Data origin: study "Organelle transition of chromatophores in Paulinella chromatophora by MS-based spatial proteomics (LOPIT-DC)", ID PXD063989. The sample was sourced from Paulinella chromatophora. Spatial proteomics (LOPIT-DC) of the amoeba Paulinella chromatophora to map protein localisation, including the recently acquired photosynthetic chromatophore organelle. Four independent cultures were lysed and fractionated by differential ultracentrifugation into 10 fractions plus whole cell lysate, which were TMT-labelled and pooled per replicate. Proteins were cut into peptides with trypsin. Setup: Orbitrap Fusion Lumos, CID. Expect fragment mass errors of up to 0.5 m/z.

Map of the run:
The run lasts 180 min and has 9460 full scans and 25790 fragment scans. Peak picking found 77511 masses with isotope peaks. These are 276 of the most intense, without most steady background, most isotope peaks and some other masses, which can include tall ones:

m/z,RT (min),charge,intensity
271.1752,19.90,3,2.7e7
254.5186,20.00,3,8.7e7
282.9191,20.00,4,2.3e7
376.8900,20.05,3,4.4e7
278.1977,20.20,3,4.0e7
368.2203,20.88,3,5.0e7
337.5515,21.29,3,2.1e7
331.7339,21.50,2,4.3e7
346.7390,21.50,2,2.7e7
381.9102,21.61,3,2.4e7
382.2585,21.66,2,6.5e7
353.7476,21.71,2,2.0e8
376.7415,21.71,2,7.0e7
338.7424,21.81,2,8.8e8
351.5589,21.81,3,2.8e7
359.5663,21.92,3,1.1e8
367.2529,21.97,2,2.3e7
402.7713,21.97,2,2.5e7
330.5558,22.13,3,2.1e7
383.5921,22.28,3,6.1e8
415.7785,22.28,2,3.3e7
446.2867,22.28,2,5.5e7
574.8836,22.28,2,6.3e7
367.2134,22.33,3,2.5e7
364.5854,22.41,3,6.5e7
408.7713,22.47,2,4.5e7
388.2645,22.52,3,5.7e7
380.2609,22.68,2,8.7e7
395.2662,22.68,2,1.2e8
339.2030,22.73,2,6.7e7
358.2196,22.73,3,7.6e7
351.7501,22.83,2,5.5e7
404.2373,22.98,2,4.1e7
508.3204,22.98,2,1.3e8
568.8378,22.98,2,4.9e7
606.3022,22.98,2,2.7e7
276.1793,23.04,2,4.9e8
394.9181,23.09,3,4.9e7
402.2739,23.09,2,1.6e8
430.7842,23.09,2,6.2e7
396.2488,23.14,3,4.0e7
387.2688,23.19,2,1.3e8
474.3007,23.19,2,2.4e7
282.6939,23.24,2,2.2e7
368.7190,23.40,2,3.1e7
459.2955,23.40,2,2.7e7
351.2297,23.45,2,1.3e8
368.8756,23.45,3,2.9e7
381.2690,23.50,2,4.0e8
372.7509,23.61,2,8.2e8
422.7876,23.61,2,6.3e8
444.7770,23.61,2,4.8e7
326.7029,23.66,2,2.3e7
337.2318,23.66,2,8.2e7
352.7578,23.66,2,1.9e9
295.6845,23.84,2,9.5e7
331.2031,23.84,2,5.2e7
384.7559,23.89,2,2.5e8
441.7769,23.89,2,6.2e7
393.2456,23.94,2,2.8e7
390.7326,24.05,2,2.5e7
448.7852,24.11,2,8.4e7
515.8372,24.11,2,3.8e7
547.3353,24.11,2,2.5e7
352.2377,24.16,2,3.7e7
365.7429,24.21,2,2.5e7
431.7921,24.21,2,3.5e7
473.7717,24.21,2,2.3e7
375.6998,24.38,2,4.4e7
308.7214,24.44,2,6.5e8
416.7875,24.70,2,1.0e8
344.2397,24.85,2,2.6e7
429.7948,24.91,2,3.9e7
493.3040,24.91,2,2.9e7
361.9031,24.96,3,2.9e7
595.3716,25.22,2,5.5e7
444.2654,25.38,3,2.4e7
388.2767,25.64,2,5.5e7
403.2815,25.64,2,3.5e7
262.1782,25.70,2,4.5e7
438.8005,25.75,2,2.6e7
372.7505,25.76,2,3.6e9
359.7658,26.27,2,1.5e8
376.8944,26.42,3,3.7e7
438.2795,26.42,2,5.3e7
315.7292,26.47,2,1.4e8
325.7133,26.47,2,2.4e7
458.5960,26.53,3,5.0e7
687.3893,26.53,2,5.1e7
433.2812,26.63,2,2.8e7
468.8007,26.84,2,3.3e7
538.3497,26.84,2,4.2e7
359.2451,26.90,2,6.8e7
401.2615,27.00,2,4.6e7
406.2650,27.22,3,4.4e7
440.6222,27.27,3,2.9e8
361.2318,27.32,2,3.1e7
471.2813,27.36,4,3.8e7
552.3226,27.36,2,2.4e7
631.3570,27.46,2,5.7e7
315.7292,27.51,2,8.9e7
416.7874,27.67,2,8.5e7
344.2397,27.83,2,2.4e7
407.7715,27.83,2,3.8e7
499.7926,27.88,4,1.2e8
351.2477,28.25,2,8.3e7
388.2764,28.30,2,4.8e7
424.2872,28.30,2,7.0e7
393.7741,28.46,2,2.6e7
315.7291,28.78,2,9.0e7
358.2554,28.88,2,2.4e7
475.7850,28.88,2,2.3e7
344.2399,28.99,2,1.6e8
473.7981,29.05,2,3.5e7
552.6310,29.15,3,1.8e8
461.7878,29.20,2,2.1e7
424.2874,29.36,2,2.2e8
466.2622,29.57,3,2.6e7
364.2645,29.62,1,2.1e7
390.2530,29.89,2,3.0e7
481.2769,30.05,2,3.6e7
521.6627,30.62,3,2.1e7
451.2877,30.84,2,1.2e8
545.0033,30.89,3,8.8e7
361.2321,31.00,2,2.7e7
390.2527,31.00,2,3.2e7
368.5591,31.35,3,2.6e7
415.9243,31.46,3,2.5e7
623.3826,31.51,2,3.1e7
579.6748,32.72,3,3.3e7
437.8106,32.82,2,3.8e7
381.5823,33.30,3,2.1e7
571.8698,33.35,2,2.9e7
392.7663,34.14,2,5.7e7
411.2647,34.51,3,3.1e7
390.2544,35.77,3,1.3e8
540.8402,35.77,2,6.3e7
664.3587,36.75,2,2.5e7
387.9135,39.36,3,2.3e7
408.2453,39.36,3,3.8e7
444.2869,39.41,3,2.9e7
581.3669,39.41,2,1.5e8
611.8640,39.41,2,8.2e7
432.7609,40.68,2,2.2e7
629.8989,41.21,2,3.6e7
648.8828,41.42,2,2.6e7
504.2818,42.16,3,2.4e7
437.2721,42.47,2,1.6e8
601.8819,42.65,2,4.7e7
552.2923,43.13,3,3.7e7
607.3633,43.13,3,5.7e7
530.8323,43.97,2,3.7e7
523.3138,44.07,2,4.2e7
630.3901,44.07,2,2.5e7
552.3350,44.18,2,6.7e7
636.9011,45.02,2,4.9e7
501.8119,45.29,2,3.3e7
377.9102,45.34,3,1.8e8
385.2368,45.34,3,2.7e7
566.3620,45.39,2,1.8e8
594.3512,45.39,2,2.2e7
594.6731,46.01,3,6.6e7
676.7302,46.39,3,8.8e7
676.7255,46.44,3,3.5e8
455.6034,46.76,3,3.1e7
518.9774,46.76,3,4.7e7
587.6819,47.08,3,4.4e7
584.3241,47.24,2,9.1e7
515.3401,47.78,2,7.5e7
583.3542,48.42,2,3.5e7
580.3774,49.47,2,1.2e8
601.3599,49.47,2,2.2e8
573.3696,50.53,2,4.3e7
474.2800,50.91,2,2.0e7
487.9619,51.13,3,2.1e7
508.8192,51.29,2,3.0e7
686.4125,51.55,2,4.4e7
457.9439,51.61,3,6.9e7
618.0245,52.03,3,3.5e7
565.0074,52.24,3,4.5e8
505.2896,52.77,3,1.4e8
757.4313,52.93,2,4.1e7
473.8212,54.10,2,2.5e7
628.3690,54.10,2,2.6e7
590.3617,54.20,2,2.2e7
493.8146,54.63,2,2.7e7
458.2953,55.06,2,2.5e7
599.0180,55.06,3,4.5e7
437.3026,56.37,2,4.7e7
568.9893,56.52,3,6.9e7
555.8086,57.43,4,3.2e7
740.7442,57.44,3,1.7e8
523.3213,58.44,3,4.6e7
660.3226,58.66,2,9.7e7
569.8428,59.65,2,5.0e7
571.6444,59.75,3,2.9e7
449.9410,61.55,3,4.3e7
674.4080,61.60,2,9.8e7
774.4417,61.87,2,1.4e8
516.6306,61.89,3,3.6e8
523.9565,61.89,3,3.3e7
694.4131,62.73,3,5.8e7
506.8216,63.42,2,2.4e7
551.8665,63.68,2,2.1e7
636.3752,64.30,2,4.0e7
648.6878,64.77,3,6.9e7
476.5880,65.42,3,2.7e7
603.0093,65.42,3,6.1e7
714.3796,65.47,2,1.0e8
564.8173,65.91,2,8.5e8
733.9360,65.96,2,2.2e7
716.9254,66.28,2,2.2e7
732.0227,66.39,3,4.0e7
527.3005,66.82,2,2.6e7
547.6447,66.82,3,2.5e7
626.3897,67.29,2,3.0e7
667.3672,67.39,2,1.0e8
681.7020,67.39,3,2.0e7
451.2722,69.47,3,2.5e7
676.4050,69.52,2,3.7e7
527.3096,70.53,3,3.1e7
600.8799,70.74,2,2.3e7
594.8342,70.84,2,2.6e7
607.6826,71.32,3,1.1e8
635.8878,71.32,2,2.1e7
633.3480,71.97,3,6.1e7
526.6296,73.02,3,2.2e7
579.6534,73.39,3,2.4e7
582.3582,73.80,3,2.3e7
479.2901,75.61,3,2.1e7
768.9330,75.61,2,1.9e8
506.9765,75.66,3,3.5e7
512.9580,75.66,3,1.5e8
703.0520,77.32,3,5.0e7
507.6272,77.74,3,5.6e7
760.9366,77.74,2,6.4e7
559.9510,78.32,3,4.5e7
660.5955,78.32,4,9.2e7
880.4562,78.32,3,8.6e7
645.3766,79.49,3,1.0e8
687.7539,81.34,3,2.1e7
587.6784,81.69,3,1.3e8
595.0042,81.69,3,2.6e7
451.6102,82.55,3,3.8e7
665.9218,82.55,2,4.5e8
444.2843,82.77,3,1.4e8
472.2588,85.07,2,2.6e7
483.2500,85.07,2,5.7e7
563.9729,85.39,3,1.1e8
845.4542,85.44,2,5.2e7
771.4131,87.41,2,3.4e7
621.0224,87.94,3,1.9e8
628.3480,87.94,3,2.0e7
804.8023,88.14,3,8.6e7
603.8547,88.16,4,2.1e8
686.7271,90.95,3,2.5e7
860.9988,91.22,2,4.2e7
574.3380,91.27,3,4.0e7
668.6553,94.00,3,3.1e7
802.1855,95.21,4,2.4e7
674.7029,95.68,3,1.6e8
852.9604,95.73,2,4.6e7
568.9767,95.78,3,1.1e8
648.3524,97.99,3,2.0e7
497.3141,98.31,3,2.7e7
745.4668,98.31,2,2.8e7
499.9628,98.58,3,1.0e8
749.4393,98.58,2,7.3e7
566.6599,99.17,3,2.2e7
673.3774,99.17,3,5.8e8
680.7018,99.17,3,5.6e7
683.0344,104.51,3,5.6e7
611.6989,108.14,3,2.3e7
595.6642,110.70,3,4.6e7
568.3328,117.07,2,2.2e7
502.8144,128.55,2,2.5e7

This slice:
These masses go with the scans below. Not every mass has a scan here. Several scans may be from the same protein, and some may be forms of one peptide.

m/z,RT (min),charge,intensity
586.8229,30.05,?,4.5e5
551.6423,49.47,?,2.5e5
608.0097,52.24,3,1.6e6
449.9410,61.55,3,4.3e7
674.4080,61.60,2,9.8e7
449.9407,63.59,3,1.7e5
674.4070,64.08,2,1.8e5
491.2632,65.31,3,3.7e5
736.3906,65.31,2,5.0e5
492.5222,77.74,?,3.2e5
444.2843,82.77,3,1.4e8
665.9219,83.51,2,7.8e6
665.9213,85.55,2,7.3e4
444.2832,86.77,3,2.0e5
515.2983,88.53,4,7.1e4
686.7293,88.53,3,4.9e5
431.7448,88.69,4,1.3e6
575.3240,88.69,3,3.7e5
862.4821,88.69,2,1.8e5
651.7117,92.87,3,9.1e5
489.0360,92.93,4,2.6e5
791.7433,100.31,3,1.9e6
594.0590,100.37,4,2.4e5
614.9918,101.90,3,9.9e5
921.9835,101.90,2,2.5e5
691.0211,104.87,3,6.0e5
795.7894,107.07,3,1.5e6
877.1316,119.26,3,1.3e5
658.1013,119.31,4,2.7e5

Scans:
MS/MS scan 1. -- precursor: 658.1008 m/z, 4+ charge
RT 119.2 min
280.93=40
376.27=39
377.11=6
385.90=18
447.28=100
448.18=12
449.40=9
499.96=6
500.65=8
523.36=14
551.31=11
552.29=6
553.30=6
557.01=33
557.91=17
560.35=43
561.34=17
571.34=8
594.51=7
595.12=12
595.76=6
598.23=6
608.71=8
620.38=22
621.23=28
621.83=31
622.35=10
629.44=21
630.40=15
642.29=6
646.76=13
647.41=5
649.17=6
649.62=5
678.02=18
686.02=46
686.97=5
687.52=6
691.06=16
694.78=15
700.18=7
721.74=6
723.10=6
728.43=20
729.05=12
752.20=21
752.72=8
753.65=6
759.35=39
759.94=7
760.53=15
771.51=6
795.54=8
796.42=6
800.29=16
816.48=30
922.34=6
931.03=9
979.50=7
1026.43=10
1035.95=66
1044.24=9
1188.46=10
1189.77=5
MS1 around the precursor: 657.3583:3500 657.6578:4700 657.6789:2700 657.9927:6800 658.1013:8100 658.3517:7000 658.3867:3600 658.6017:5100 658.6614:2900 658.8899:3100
Best match: (tmt)-YYEDPFGSSLEINDPIIAK(tmt)
Match probability: 99%
Protein: Serine hydroxymethyltransferase (gylA, B1X4T2, Paulinella chromatophora)
Fragment ions: y3^2 280.93, y1 376.27, y1+i 377.11, y5^2 385.90, y2 447.28, y2+i 448.18, y8^2 557.01, y3 560.35, y3+i 561.34, y9^2 621.83, b9-H2O^2 629.44, y10^2 678.02, b10-H2O^2 686.02, b10^2 694.78, y11^2 721.74, b11^2 759.35, b4 800.29, b6-H2O or b16-H2O^2 1026.43, b16^2 1035.95, b8 1188.46

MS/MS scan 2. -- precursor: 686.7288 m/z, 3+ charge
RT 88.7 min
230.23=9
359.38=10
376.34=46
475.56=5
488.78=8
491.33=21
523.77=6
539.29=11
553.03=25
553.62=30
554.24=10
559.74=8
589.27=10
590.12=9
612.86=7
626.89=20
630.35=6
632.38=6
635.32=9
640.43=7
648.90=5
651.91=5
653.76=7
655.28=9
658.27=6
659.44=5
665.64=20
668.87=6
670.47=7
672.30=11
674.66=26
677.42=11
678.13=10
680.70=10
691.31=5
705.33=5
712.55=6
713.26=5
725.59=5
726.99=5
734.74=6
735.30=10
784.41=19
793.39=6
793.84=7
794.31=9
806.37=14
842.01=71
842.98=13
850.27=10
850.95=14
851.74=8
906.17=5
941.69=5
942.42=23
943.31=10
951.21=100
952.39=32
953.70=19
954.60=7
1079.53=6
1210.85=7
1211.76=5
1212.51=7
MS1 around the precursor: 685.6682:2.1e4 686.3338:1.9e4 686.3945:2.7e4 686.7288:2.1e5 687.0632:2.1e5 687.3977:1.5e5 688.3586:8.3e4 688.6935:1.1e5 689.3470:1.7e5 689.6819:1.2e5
Best match: (tmt)-EIK(tmt)FEFDTVDK(tmt)
Match probability: 99%
Protein: Ribulose bisphosphate carboxylase large chain (rbcL, A5CKB9, Paulinella chromatophora)
Fragment ions: b1 or y1-NH3 359.38, y1 376.34, b4^2 488.78, y2 491.33, b5^2 553.62, b6^2 626.89, y4 691.31, b8^2 735.30, b9^2 784.41, y9^2 794.31, y5 806.37, b10^2 842.01, y10^2 850.95, y6 953.70, y6+i 954.60

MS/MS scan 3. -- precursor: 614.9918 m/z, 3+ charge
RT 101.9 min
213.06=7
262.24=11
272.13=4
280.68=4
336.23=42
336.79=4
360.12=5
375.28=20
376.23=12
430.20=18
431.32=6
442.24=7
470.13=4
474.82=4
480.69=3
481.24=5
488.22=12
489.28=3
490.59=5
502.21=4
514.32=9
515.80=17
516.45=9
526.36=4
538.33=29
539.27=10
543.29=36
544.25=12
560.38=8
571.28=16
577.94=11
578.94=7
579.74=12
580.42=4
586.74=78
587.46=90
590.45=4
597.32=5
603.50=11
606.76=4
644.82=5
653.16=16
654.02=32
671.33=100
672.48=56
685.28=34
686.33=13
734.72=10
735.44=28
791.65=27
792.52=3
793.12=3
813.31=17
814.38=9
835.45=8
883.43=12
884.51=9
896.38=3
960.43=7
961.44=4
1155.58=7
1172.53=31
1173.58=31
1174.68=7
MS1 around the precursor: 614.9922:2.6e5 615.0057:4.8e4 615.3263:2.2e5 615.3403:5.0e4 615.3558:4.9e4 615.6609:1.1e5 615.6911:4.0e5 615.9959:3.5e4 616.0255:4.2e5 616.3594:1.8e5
Best match: (tmt)-EALQPDFQFYISR
Match probability: 99%
Protein: Serine hydroxymethyltransferase (gylA, B1X4T2, Paulinella chromatophora)
Fragment ions: y2 262.24, b4^2 336.23, y3 375.28, b2 430.20, b2+i 431.32, b6^2 442.24, y7^2 481.24, b7^2 515.80, y4 or y8^2 538.33, b3 543.29, b3+i 544.25, b8-H2O^2 or b8-NH3^2 571.28, y9-H2O^2 577.94, b8^2 579.74, y9^2 586.74, b9^2 653.16, b4 671.33, b4+i 672.48, y5 685.28, y5+i 686.33, b11^2 791.65, y6 813.31, y6+i 814.38, b6 883.43, b6+i 884.51, y7 960.43, y7+i 961.44, y9 1172.53

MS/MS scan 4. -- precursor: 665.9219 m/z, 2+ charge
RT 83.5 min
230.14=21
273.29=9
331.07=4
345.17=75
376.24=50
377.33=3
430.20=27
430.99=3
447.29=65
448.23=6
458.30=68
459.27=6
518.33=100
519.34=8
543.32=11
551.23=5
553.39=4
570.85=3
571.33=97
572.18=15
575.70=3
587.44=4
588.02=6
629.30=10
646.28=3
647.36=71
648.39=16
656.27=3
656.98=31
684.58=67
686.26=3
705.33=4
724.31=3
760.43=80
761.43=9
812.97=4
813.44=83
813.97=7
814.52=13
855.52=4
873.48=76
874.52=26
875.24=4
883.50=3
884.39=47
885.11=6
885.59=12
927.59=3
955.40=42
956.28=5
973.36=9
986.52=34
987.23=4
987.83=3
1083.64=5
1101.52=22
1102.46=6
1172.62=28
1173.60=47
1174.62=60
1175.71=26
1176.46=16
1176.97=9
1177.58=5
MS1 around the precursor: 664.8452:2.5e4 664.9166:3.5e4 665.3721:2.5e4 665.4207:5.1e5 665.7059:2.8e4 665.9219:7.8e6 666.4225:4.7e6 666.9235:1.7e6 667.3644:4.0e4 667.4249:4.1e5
Best match: (tmt)-DILLEAAK(tmt)
Match probability: 99%
Protein: Ribulose bisphosphate carboxylase large chain (rbcL, A5CKB9, Paulinella chromatophora)
Fragment ions: b1 345.17, y1 376.24, y1+i 377.33, a2 or y2-NH3 430.20, y2 447.29, y2+i 448.23, b2 458.30, b2+i 459.27, y3 518.33, y3+i 519.34, a3 543.32, b3-H2O 553.39, b3 571.33, b3+i 572.18, y4-H2O 629.30, y4 647.36, y4+i 648.39, precursor-H2O^2 656.98, y5 760.43, y5+i 761.43, b5 813.44, y6-H2O 855.52, y6 873.48, y6+i 874.52, b6 884.39, a7 927.59, b7 955.40, b7+i 956.28, y7 986.52

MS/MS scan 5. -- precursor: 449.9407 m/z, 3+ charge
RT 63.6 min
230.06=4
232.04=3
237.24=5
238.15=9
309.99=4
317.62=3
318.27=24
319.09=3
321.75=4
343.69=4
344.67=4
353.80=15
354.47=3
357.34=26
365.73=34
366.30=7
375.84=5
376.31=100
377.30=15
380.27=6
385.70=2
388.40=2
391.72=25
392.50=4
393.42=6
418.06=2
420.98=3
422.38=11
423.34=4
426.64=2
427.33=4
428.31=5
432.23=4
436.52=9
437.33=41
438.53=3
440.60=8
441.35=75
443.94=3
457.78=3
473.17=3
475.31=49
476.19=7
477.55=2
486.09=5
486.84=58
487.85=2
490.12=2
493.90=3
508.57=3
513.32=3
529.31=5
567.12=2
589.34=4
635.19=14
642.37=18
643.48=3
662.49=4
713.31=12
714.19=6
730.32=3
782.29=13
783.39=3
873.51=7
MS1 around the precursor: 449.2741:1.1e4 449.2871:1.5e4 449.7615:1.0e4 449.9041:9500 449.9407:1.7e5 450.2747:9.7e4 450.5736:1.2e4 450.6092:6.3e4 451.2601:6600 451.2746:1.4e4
Best match: (tmt)-VALEAC(cam)VK(tmt)
Match probability: 98%
Protein: Ribulose bisphosphate carboxylase large chain (rbcL, A5CKB9, Paulinella chromatophora)
Fragment ions: y2^2 238.15, y3^2 318.27, y4^2 353.80, b5^2 357.34, y1 376.31, y1+i 377.30, b6^2 437.33, y2 475.31, y2+i 476.19, b7^2 486.84, b3 513.32, y3 635.19, b4 642.37, b4+i 643.48, b5 713.31, b5+i 714.19, b6 873.51

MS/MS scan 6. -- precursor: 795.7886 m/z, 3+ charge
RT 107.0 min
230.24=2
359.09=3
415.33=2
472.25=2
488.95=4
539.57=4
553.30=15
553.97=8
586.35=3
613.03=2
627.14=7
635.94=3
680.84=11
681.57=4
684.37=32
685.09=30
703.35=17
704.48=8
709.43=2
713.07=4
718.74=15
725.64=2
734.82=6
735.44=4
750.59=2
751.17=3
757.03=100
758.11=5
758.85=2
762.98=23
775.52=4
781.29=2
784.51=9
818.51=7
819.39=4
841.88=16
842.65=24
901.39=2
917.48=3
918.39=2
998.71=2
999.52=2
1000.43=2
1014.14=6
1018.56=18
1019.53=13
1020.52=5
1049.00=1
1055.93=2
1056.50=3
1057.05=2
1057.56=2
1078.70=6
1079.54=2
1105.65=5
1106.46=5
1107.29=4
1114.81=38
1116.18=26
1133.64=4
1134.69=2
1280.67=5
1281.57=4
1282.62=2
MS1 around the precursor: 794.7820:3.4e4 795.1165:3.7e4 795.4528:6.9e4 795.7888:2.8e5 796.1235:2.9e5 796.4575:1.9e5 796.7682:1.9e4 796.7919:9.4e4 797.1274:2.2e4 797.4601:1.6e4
Compared with scan 2, this peptide measures about 327.18 Da heavier. The peaks in common include scan 2's b4^2, b5^2, b8^2, b9^2 and b10^2. Shifted by that mass: that scan's y1 to 703.35 (y4 here), y2 to 818.51 (y5 here), y4 to 1018.56 (y7 here), y5 to 1133.64 (y8 here), y6 to 1280.67 (y9 here).
Best match: (tmt)-EIK(tmt)FEFDTVDK(tmt)LDV
Match probability: 99%
Protein: Ribulose bisphosphate carboxylase large chain (rbcL, A5CKB9, Paulinella chromatophora)
Fragment ions: b1 359.09, b3^2 415.33, b2 472.25, b4^2 488.95, b5^2 553.30, b11^3 680.84, b7^2 684.37, y4 703.35, y4+i 704.48, b12^3 718.74, b8^2 734.82, b13^3 757.03, b9^2 784.51, y5 818.51, y5+i 819.39, b10^2 841.88, y6 917.48, y6+i 918.39, y13^2 1014.14, y7 1018.56, y7+i 1019.53, b5 1105.65, y8 1133.64, y9 1280.67, y9+i 1281.57

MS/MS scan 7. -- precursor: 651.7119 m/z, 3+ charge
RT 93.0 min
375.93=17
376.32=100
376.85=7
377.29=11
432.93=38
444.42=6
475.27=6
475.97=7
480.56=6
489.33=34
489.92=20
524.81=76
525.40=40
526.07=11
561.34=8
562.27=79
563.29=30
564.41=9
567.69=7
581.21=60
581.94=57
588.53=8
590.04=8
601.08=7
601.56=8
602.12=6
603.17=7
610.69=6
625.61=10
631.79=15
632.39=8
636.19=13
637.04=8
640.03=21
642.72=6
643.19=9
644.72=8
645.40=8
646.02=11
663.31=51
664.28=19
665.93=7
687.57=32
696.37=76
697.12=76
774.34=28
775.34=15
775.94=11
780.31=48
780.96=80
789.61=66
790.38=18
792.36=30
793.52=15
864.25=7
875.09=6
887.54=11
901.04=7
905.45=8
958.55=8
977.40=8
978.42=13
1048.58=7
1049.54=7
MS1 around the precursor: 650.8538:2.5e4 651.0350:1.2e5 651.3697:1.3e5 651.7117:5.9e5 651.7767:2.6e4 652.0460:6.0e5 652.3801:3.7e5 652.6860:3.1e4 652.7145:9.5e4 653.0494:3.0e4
Best match: (tmt)-HSPELAIALETWK(tmt)
Match probability: 99%
Protein: Ribulose bisphosphate carboxylase large chain (rbcL, A5CKB9, Paulinella chromatophora)
Fragment ions: y1 376.32, b6^2 432.93, b8^2 524.81, y2 562.27, y2+i 563.29, b9^2 or y8^2 581.21, y3 663.31, y3+i 664.28, b11^2 696.37, y4-H2O 774.34, y4-H2O+i 775.34, b12^2 789.61, y4 792.36, y4+i 793.52, b6 864.25, y5-H2O 887.54, y5 905.45, b7 977.40, b8 1048.58

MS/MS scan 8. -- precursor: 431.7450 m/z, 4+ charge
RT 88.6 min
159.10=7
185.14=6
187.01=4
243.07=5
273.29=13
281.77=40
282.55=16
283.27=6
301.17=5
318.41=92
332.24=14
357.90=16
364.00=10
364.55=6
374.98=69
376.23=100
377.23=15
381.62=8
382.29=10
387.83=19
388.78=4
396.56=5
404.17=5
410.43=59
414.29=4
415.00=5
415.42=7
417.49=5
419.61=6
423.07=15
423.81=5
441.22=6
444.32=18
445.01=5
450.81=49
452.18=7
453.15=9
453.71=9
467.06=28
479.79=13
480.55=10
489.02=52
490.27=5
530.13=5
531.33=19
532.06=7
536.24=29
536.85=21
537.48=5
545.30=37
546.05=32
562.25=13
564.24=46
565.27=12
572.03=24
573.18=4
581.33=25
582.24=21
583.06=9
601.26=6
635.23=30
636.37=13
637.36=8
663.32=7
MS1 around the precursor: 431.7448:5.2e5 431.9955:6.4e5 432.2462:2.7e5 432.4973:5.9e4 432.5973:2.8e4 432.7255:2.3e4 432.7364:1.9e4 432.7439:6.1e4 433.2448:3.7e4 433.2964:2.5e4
Relative to scan 7, this peptide measures about 229.16 Da lighter. Shared peaks include that scan's y1, y2 and y3. Moved by the same mass, divided by the ion's charge: scan 7's b6 to 635.23, b6^2 to 318.41, b8^2 to 410.43.
Best match: HSPELAIALETWK(tmt)
Match probability: 99%
Protein: Ribulose bisphosphate carboxylase large chain (rbcL, A5CKB9, Paulinella chromatophora)
Fragment ions: imm(W) 159.10, y2^2 281.77, b6^2 318.41, y3^2 332.24, b7^2 374.98, y1 376.23, y1+i 377.23, b8^2 410.43, b9^2 467.06, y6^2 489.02, b10^2 531.33, a5 or y7-H2O^2 536.24, y7^2 545.30, y2 562.25, b5 564.24, b5+i 565.27, b6 635.23, b6+i 636.37, y3 663.32

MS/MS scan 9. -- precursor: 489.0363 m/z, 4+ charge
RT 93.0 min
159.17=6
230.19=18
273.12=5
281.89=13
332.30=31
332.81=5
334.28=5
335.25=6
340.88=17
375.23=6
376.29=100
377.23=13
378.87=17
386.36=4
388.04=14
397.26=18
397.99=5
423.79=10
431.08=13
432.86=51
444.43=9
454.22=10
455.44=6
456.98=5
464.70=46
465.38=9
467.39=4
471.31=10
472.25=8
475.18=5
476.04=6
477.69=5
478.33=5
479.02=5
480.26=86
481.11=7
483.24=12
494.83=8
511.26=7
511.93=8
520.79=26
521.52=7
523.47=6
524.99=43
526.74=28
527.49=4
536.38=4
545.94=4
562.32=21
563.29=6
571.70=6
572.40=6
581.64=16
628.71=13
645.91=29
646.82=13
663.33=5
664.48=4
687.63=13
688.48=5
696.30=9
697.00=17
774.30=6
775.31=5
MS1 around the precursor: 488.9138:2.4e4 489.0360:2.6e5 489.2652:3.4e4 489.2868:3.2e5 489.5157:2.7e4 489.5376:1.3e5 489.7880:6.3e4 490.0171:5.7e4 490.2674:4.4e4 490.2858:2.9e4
Same neutral mass as scan 7, in a different charge state and at about the same time. Recurring here: that scan's b6^2, b8^2, b11^2, y1, y2 and y3.
Best match: (tmt)-HSPELAIALETWK(tmt)
Match probability: 99%
Protein: Ribulose bisphosphate carboxylase large chain (rbcL, A5CKB9, Paulinella chromatophora)
Fragment ions: imm(W) 159.17, y2^2 281.89, y3^2 332.30, b4^2 340.88, y1 376.29, y1+i 377.23, b6-H2O^2 423.79, b6^2 432.86, b2 454.22, b8^2 524.99, y2 562.32, y2+i 563.29, b9^2 581.64, b10^2 645.91, y3 663.33, b11-H2O^2 687.63, b11^2 696.30

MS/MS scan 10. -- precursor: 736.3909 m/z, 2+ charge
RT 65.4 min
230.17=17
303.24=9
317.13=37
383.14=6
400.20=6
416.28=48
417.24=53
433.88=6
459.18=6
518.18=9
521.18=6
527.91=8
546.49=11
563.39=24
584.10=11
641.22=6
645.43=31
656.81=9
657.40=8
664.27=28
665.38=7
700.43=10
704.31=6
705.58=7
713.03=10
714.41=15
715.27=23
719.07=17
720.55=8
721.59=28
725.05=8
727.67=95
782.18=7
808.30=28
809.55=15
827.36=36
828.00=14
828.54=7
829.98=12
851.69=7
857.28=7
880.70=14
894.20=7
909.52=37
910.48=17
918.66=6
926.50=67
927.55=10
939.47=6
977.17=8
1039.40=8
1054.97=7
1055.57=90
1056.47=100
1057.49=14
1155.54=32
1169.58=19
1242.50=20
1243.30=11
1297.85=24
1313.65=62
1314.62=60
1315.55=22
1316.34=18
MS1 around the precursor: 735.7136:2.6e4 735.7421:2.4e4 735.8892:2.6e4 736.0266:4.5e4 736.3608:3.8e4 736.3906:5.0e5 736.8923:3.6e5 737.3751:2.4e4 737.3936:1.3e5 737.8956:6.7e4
Best match: (tmt)-SVFTYVENQR
Match probability: 99%
Protein: Conserved hypothetical membrane protein (gstC, A1XYT8, Paulinella chromatophora)
Fragment ions: y2 303.24, b1 317.13, y3-NH3 400.20, b2 416.28, y3 417.24, y4 546.49, b3 563.39, y5 645.43, b4 664.27, b4+i 665.38, precursor-H2O^2 727.67, y6 808.30, b5 827.36, y7 909.52, y7+i 910.48, b6 926.50, b6+i 927.55, y8-NH3 1039.40, b7 1055.57, y8 1056.47, y8+i 1057.49, y9 1155.54, b8 1169.58, b9 1297.85

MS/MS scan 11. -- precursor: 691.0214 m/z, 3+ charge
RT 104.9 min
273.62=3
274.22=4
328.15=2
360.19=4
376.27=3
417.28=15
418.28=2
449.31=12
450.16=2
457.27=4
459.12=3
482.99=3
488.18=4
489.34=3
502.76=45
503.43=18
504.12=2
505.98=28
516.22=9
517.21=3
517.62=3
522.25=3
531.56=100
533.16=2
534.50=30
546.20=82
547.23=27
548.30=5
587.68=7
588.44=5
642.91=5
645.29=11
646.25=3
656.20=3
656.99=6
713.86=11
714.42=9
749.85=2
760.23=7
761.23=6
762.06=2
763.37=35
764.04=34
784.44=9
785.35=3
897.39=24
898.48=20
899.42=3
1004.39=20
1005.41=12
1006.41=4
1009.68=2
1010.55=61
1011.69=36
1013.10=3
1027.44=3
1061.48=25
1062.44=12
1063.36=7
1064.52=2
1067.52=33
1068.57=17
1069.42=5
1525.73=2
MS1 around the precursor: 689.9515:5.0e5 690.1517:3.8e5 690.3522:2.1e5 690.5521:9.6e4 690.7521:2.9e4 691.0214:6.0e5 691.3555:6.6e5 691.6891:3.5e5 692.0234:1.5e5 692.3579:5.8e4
Best match: (tmt)-GPYSGVYGSVDLTGALNTA
Match probability: 35%
Not ruled out: another sequence or form 65%
Protein: Anthranilate synthase component 1 (trpE, A0A1L5YCE2, Paulinella micropora), if the peptide is right
Fragment ions: b8^2 505.98, y6 546.20, b11^2 656.20, y8 760.23, b13^2 763.37, b8 1010.55, b8+i 1011.69, y11 1061.48, y11+i 1062.44, b13 1525.73

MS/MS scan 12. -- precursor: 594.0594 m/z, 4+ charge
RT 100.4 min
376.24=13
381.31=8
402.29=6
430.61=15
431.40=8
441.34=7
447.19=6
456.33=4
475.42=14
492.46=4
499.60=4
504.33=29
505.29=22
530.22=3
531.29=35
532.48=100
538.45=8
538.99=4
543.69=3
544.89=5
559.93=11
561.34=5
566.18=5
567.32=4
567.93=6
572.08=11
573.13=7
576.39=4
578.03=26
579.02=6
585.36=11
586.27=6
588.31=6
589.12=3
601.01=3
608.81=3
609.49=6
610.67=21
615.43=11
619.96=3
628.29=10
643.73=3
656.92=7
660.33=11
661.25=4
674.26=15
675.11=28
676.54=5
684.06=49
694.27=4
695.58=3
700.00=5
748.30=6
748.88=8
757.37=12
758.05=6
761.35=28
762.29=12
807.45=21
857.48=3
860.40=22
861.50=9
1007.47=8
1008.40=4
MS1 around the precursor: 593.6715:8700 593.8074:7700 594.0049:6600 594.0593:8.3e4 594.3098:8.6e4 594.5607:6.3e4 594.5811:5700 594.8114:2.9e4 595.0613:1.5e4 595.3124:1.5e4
Best match: (tmt)-DAEEWFFTK(tmt)TEELNR
Match probability: 99%
Protein: Keratin, type I cytoskeletal 14 (KRT14, P02533, Homo sapiens) (or a close relative), a common contaminant
Fragment ions: y3 402.29, y4 531.29, y7^2 559.93, b7^2 578.03, y8^2 or y12^3 610.67, b8^2 628.29, y5 660.33, y5+i 661.25, b4 674.26, y9^2 684.06, y10^2 757.37, y6 761.35, y6+i 762.29, b10^2 857.48, b5 860.40, b5+i 861.50, b6 1007.47, b6+i 1008.40

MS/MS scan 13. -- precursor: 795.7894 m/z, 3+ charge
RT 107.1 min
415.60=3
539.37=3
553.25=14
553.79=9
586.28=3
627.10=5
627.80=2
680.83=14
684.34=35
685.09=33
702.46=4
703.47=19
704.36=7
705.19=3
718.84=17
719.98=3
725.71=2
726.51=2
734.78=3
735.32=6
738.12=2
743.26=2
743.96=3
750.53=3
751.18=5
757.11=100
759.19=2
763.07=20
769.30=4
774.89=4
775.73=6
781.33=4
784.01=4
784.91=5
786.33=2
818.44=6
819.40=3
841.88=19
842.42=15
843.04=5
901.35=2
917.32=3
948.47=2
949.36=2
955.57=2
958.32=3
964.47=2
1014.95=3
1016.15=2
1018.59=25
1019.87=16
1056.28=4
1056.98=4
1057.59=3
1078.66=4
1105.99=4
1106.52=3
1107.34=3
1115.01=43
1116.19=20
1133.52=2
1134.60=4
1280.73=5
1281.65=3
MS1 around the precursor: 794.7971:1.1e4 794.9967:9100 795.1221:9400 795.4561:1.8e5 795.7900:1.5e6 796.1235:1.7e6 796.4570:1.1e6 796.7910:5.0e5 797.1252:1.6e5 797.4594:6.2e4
Same precursor as scan 6 and at about the same time. Recurring here: that scan's b10^2, b11^3, b12^3, b13^3, y4, y5, y7 and y9.
Best match: (tmt)-EIK(tmt)FEFDTVDK(tmt)LDV
Match probability: 99%
Protein: Ribulose bisphosphate carboxylase large chain (rbcL, A5CKB9, Paulinella chromatophora)
Fragment ions: b5^2 553.25, b11^3 680.83, b7^2 684.34, y4 703.47, y4+i 704.36, b12^3 718.84, b13^3 757.11, y5 818.44, y5+i 819.40, b10^2 841.88, y7 1018.59, b13^2 1134.60, y9 1280.73, y9+i 1281.65

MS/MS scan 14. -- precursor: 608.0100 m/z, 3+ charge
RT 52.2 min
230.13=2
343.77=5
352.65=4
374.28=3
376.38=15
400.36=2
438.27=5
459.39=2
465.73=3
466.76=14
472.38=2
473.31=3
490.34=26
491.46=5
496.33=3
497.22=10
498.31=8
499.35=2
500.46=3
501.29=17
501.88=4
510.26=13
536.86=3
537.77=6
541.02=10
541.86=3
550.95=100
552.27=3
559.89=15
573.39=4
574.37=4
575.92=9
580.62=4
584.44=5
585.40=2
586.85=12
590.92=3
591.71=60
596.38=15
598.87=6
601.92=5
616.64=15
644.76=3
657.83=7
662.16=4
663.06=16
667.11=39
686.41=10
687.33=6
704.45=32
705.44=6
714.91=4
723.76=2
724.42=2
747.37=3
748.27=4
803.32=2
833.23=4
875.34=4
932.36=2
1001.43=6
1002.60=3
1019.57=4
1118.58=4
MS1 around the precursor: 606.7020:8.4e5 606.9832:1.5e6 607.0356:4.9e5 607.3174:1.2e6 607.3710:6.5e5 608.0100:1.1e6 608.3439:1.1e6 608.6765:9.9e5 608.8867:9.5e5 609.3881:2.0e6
Best match: (tmt)-AVM(ox)EAQGSVLTNK(tmt)
Match probability: 99%
Protein: Serine hydroxymethyltransferase (gylA, B1X4T2, Paulinella chromatophora)
Fragment ions: y1 376.38, b2 400.36, b6^2 438.27, b7^2 466.76, y2-H2O 472.38, y2-NH3 473.31, y2 490.34, y2+i 491.46, b8-H2O^2 501.29, b8^2 510.26, b9-H2O^2 550.95, b9^2 559.89, y3-H2O 573.39, y3 591.71, b10^2 616.64, b11^2 667.11, y4-H2O 686.41, y4 704.45, y4+i 705.44, b5 747.37, b8 1019.57, b9 1118.58

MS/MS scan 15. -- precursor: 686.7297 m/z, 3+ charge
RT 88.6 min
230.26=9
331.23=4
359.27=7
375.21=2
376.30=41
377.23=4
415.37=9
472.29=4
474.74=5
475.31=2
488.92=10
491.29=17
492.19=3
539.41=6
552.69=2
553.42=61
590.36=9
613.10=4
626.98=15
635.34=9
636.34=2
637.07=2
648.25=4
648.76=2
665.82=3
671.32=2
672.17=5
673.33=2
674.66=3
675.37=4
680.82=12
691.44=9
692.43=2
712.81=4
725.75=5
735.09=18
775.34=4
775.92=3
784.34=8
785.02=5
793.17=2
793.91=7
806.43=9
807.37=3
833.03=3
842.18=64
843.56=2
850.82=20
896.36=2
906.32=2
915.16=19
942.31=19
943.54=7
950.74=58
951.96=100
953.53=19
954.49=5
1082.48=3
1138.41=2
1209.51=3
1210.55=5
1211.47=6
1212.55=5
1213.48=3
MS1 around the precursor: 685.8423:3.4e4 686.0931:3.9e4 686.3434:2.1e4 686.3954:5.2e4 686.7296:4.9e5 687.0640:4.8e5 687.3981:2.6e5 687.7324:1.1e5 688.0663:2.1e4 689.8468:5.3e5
Same precursor as scan 2 and at about the same time. The peaks in common include scan 2's b10^2, y1, y2, y4, y5, y6, y9^2 and y10^2.
Best match: (tmt)-EIK(tmt)FEFDTVDK(tmt)
Match probability: 99%
Protein: Ribulose bisphosphate carboxylase large chain (rbcL, A5CKB9, Paulinella chromatophora)
Fragment ions: a1 331.23, y1 376.30, y1+i 377.23, b3^2 415.37, b2 472.29, b4^2 488.92, y2 491.29, y2+i 492.19, b5^2 553.42, y3 590.36, b6^2 626.98, precursor-H2O^3 680.82, y4 691.44, y4+i 692.43, b8^2 735.09, b9^2 784.34, y9^2 793.91, y5 806.43, y5+i 807.37, b10^2 842.18, y10^2 850.82, y6 953.53, y6+i 954.49, y7 1082.48

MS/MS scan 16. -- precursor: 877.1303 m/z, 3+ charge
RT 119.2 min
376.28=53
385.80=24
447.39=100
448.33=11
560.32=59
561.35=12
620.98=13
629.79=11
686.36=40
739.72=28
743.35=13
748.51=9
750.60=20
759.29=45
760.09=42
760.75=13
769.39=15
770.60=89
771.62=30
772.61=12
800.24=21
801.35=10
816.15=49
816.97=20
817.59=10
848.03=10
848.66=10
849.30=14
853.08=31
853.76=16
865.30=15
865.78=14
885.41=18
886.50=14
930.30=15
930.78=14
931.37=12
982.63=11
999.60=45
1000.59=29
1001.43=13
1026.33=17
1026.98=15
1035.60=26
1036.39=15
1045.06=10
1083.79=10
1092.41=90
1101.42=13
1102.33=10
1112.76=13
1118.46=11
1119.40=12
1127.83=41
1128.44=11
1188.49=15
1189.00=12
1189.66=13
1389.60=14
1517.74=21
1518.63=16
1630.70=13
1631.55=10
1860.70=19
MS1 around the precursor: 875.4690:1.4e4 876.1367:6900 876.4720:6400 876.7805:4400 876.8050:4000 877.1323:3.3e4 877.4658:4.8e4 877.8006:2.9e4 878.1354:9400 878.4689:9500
Same neutral mass as scan 1, at another charge and at about the same time. Shared peaks include that scan's b4, b8, b11^2, b16^2, y1, y2, y3 and y5^2.
Best match: (tmt)-YYEDPFGSSLEINDPIIAK(tmt)
Match probability: 99%
Protein: Serine hydroxymethyltransferase (gylA, B1X4T2, Paulinella chromatophora)
Fragment ions: y1 376.28, y5^2 385.80, y2 447.39, y2+i 448.33, y3 560.32, y3+i 561.35, b11-H2O^2 750.60, b11^2 759.29, y5 770.60, y5+i 771.62, b4 800.24, b4+i 801.35, b12^2 816.15, y6 885.41, b14^2 930.30, y7-NH3 982.63, y7 999.60, y7+i 1000.59, b16^2 1035.60, b17^2 1092.41, b7 1101.42, b7+i 1102.33, y8 1112.76, y18^2 1119.40, b18^2 1127.83, b8 1188.49, b11 1517.74, b11+i 1518.63, b12 1630.70, b12+i 1631.55

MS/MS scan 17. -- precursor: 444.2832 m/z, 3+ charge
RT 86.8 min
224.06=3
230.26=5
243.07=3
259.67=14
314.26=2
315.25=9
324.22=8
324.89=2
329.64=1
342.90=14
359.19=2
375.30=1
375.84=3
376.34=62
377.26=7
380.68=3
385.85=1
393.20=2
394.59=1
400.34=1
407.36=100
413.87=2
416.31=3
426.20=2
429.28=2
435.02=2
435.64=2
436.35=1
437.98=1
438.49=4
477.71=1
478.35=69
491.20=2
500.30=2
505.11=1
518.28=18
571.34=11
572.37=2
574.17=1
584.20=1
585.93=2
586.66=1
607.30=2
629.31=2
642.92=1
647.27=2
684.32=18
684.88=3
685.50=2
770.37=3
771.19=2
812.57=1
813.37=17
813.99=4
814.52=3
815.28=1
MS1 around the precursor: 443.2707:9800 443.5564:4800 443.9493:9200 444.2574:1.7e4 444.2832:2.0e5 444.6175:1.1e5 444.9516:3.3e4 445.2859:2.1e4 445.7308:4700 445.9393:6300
Same neutral mass as scan 4, at another charge, but 3 min later. Recurring here: that scan's b3, b5, y1, y3 and y4.
Best match: (tmt)-DILLEAAK(tmt)
Match probability: 99%
Protein: Ribulose bisphosphate carboxylase large chain (rbcL, A5CKB9, Paulinella chromatophora)
Fragment ions: y3^2 259.67, y4-H2O^2 315.25, y4^2 324.22, b4^2 342.90, y1 376.34, y1+i 377.26, y5^2 380.68, b5^2 407.36, y2-H2O 429.28, b7^2 478.35, y3 518.28, b3 571.34, b3+i 572.37, y4 647.27, b4 684.32, b5 813.37

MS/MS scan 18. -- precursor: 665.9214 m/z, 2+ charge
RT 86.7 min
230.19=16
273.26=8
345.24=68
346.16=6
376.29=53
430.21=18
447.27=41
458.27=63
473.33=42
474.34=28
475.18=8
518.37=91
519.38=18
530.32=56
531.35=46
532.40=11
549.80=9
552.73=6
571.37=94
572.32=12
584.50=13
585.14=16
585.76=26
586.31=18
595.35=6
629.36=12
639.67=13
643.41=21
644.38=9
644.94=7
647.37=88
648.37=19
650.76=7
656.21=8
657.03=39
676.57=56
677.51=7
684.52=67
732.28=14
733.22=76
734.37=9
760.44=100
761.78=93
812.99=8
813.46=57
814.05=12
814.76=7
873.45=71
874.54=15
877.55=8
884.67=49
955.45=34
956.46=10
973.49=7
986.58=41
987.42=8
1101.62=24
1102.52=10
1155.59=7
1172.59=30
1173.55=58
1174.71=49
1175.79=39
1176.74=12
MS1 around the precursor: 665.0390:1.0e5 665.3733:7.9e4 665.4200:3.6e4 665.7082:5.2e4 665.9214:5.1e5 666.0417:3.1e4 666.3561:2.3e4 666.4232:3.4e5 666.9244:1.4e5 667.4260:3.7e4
The same neutral mass as scan 17, at another charge and at about the same time. Recurring here: that scan's b3, b4, b5, y1, y3 and y4.
Best match: (tmt)-DILLEAAK(tmt)
Match probability: 99%
Protein: Ribulose bisphosphate carboxylase large chain (rbcL, A5CKB9, Paulinella chromatophora)
Fragment ions: b1 345.24, y1 376.29, a2 or y2-NH3 430.21, y2 447.27, b2 458.27, y3 518.37, y3+i 519.38, b3 571.37, b3+i 572.32, y4-H2O 629.36, y4 647.37, y4+i 648.37, precursor-H2O^2 657.03, b4 684.52, y5 760.44, b5 813.46, y6 873.45, y6+i 874.54, b7 955.45, b7+i 956.46, y7 986.58, y7+i 987.42

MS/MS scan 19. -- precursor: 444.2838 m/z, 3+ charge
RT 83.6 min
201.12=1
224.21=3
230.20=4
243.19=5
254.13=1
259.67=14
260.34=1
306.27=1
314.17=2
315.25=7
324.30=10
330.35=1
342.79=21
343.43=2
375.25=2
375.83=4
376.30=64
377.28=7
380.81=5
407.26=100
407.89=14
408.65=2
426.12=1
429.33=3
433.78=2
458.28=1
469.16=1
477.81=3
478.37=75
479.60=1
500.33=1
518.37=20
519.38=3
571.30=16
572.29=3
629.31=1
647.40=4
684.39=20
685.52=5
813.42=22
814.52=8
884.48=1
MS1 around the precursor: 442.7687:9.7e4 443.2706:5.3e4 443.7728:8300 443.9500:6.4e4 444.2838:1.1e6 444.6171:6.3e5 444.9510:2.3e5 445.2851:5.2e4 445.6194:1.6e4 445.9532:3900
The same neutral mass as scan 4, at another charge and at about the same time. Shared peaks include that scan's b3, b5, b6, y1, y3 and y4.
Best match: (tmt)-DILLEAAK(tmt)
Match probability: 99%
Protein: Ribulose bisphosphate carboxylase large chain (rbcL, A5CKB9, Paulinella chromatophora)
Fragment ions: y2^2 224.21, y3^2 259.67, y4-H2O^2 315.25, y4^2 324.30, b4^2 342.79, y1 376.30, y1+i 377.28, y5^2 380.81, b5^2 407.26, y2-H2O 429.33, b7^2 478.37, y3 518.37, y3+i 519.38, b3 571.30, b3+i 572.29, y4 647.40, b4 684.39, b4+i 685.52, b5 813.42, b5+i 814.52, b6 884.48

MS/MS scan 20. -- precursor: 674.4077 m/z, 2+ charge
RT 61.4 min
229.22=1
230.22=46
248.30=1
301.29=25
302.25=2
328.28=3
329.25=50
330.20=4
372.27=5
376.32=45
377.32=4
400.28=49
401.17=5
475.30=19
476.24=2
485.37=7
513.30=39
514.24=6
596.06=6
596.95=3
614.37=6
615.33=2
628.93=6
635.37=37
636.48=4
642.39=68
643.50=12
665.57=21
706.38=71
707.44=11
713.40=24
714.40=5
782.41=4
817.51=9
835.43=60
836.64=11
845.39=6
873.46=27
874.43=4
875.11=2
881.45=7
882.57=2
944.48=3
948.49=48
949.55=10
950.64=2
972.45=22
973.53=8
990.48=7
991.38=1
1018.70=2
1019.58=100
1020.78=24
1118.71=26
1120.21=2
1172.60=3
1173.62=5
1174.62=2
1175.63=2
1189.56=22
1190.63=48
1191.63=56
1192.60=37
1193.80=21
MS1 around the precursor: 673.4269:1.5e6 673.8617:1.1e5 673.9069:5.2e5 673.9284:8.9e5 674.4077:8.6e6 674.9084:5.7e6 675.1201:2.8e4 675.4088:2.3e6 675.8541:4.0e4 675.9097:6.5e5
Same neutral mass as scan 5, at another charge, but 2 min earlier. The peaks in common include that scan's b3, b4, b5, b6, y1, y2 and y3.
Best match: (tmt)-VALEAC(cam)VK(tmt)
Match probability: 99%
Protein: Ribulose bisphosphate carboxylase large chain (rbcL, A5CKB9, Paulinella chromatophora)
Fragment ions: a1 301.29, b1 329.25, a2 372.27, y1 376.32, y1+i 377.32, b2 400.28, b2+i 401.17, y2 475.30, y2+i 476.24, a3 485.37, b3 513.30, b3+i 514.24, a4 614.37, y3 635.37, y3+i 636.48, b4 642.39, b4+i 643.50, precursor-H2O^2 665.57, y4 706.38, y4+i 707.44, b5 713.40, b5+i 714.40, y5-H2O 817.51, y5 835.43, a6 845.39, b6 873.46, b6+i 874.43, a7 944.48, y6 948.49, y6+i 949.55, b7 972.45, b7+i 973.53, y7 1019.58

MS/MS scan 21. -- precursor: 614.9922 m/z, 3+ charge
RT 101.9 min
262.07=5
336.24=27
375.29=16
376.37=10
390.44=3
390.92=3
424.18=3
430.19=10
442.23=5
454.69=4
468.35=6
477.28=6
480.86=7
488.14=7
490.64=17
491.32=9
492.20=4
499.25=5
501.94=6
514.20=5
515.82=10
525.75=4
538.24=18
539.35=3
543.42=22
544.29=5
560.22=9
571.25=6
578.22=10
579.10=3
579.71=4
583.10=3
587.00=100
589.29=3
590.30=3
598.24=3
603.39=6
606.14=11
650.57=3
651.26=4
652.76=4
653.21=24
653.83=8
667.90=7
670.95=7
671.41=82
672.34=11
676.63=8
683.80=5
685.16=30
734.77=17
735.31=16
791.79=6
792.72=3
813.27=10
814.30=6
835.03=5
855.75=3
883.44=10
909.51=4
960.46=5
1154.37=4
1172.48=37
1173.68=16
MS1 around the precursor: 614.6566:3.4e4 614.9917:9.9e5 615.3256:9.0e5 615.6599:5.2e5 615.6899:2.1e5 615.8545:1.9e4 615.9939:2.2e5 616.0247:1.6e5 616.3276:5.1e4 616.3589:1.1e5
Same precursor as scan 3 and at about the same time. Shared peaks include scan 3's y2, y3, y5, y6, y7, y7^2, y9 and y9^2.
Best match: (tmt)-EALQPDFQFYISR
Match probability: 99%
Protein: Serine hydroxymethyltransferase (gylA, B1X4T2, Paulinella chromatophora)
Fragment ions: y2 262.07, b4^2 336.24, y3 375.29, b2 430.19, b6^2 442.23, y7^2 480.86, b7^2 515.82, y4 or y8^2 538.24, b3 543.42, b3+i 544.29, y9-NH3^2 or y9-H2O^2 578.22, b8^2 579.71, y9^2 587.00, b9^2 or b4-H2O 653.21, b4 671.41, b4+i 672.34, y5 685.16, b10^2 734.77, y6 813.27, y6+i 814.30, b12^2 835.03, b6 883.44, y7 960.46, y9 1172.48

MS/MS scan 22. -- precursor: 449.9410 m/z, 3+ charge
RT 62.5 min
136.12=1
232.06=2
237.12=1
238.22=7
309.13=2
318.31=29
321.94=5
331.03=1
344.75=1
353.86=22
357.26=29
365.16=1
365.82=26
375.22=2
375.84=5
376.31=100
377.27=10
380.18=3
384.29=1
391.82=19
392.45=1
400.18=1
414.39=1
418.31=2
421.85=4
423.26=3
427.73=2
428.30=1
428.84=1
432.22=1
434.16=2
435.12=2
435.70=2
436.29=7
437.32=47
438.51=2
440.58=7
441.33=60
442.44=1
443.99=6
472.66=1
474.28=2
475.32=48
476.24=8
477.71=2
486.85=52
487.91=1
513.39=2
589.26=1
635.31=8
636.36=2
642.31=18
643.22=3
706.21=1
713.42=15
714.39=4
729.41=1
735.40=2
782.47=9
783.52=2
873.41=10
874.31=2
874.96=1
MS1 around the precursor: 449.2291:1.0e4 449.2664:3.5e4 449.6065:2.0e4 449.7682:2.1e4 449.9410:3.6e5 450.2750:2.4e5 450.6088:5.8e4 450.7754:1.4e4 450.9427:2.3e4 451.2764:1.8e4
The same neutral mass as scan 20, at another charge. The peaks in common include scan 20's b4, b5, b6, y1, y2 and y3.
Best match: (tmt)-VALEAC(cam)VK(tmt)
Match probability: 99%
Protein: Ribulose bisphosphate carboxylase large chain (rbcL, A5CKB9, Paulinella chromatophora)
Fragment ions: y2^2 238.22, y3^2 318.31, y4^2 353.86, b5^2 357.26, y1 376.31, y1+i 377.27, b6^2 437.32, precursor-H2O^3 443.99, y2 475.32, y2+i 476.24, b7^2 486.85, y3 635.31, y3+i 636.36, b4 642.31, b4+i 643.22, b5 713.42, b5+i 714.39, b6 873.41, b6+i 874.31

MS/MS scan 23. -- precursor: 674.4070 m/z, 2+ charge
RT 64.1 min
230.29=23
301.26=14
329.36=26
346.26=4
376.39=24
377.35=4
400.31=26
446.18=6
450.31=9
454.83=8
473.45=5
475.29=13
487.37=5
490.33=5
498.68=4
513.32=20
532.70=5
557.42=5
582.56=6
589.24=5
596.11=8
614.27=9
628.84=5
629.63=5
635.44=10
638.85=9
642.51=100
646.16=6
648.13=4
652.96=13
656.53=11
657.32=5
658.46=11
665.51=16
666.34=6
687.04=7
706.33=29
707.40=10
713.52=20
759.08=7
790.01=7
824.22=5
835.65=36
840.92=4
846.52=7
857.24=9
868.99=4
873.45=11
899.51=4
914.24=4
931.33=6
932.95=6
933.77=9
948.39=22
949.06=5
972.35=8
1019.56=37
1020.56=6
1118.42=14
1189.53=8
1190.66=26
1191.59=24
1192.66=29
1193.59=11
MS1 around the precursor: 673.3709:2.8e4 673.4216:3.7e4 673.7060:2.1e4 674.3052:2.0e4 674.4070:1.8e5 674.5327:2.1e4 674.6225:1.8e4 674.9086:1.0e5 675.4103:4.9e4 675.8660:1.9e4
The same neutral mass as scan 5, at another charge and at about the same time. The peaks in common include scan 5's b3, b4, b5, b6, y1, y2 and y3.
Best match: (tmt)-VALEAC(cam)VK(tmt)
Match probability: 99%
Protein: Ribulose bisphosphate carboxylase large chain (rbcL, A5CKB9, Paulinella chromatophora)
Fragment ions: a1 301.26, b1 329.36, y1 376.39, y1+i 377.35, b2 400.31, y2 475.29, b3 513.32, y3 635.44, b4 642.51, precursor-H2O^2 665.51, y4 706.33, y4+i 707.40, b5 713.52, y5 835.65, b6 873.45, y6 948.39, y7 1019.56, y7+i 1020.56

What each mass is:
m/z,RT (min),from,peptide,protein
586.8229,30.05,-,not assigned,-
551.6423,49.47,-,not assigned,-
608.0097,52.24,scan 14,(tmt)-AVM(ox)EAQGSVLTNK(tmt),gylA
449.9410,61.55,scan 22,(tmt)-VALEAC(cam)VK(tmt),rbcL
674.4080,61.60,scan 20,(tmt)-VALEAC(cam)VK(tmt),rbcL
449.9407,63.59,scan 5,(tmt)-VALEAC(cam)VK(tmt),rbcL
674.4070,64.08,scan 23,(tmt)-VALEAC(cam)VK(tmt),rbcL
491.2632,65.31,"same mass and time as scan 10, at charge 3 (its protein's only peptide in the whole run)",(tmt)-SVFTYVENQR,gstC (rests on one peptide)
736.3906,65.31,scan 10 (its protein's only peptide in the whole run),(tmt)-SVFTYVENQR,gstC (rests on one peptide)
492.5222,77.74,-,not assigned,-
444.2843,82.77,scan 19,(tmt)-DILLEAAK(tmt),rbcL
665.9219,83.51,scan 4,(tmt)-DILLEAAK(tmt),rbcL
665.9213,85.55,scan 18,(tmt)-DILLEAAK(tmt),rbcL
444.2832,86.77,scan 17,(tmt)-DILLEAAK(tmt),rbcL
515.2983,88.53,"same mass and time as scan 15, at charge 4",(tmt)-EIK(tmt)FEFDTVDK(tmt),rbcL
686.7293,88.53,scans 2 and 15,(tmt)-EIK(tmt)FEFDTVDK(tmt),rbcL
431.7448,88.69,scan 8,HSPELAIALETWK(tmt),rbcL
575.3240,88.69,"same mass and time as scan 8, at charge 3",HSPELAIALETWK(tmt),rbcL
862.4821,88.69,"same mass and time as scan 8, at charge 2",HSPELAIALETWK(tmt),rbcL
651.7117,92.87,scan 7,(tmt)-HSPELAIALETWK(tmt),rbcL
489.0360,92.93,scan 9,(tmt)-HSPELAIALETWK(tmt),rbcL
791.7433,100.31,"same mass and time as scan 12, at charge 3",(tmt)-DAEEWFFTK(tmt)TEELNR,"KRT14 of Homo sapiens (or a close relative), a contaminant"
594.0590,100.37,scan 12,(tmt)-DAEEWFFTK(tmt)TEELNR,"KRT14 of Homo sapiens (or a close relative), a contaminant"
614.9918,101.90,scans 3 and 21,(tmt)-EALQPDFQFYISR,gylA
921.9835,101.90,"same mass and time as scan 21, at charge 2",(tmt)-EALQPDFQFYISR,gylA
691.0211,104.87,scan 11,(tmt)-GPYSGVYGSVDLTGALNTA (only a guess),"trpE, if the peptide is right"
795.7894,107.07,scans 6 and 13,(tmt)-EIK(tmt)FEFDTVDK(tmt)LDV,rbcL
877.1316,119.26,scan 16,(tmt)-YYEDPFGSSLEINDPIIAK(tmt),gylA
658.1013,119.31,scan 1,(tmt)-YYEDPFGSSLEINDPIIAK(tmt),gylA

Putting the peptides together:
- Scans 1, 3, 14, 16 and 21: 3 peptides of Serine hydroxymethyltransferase (gylA, B1X4T2, Paulinella chromatophora). These scans cover residues 4-22, 47-59 and 282-294 of its 423 residues.
- Scans 2, 4, 5, 6, 7, 8, 9, 13, 15, 17, 18, 19, 20, 22 and 23: 5 peptides of Ribulose bisphosphate carboxylase large chain (rbcL, A5CKB9, Paulinella chromatophora). These scans cover residues 414-421 and 435-469 of its 469 residues.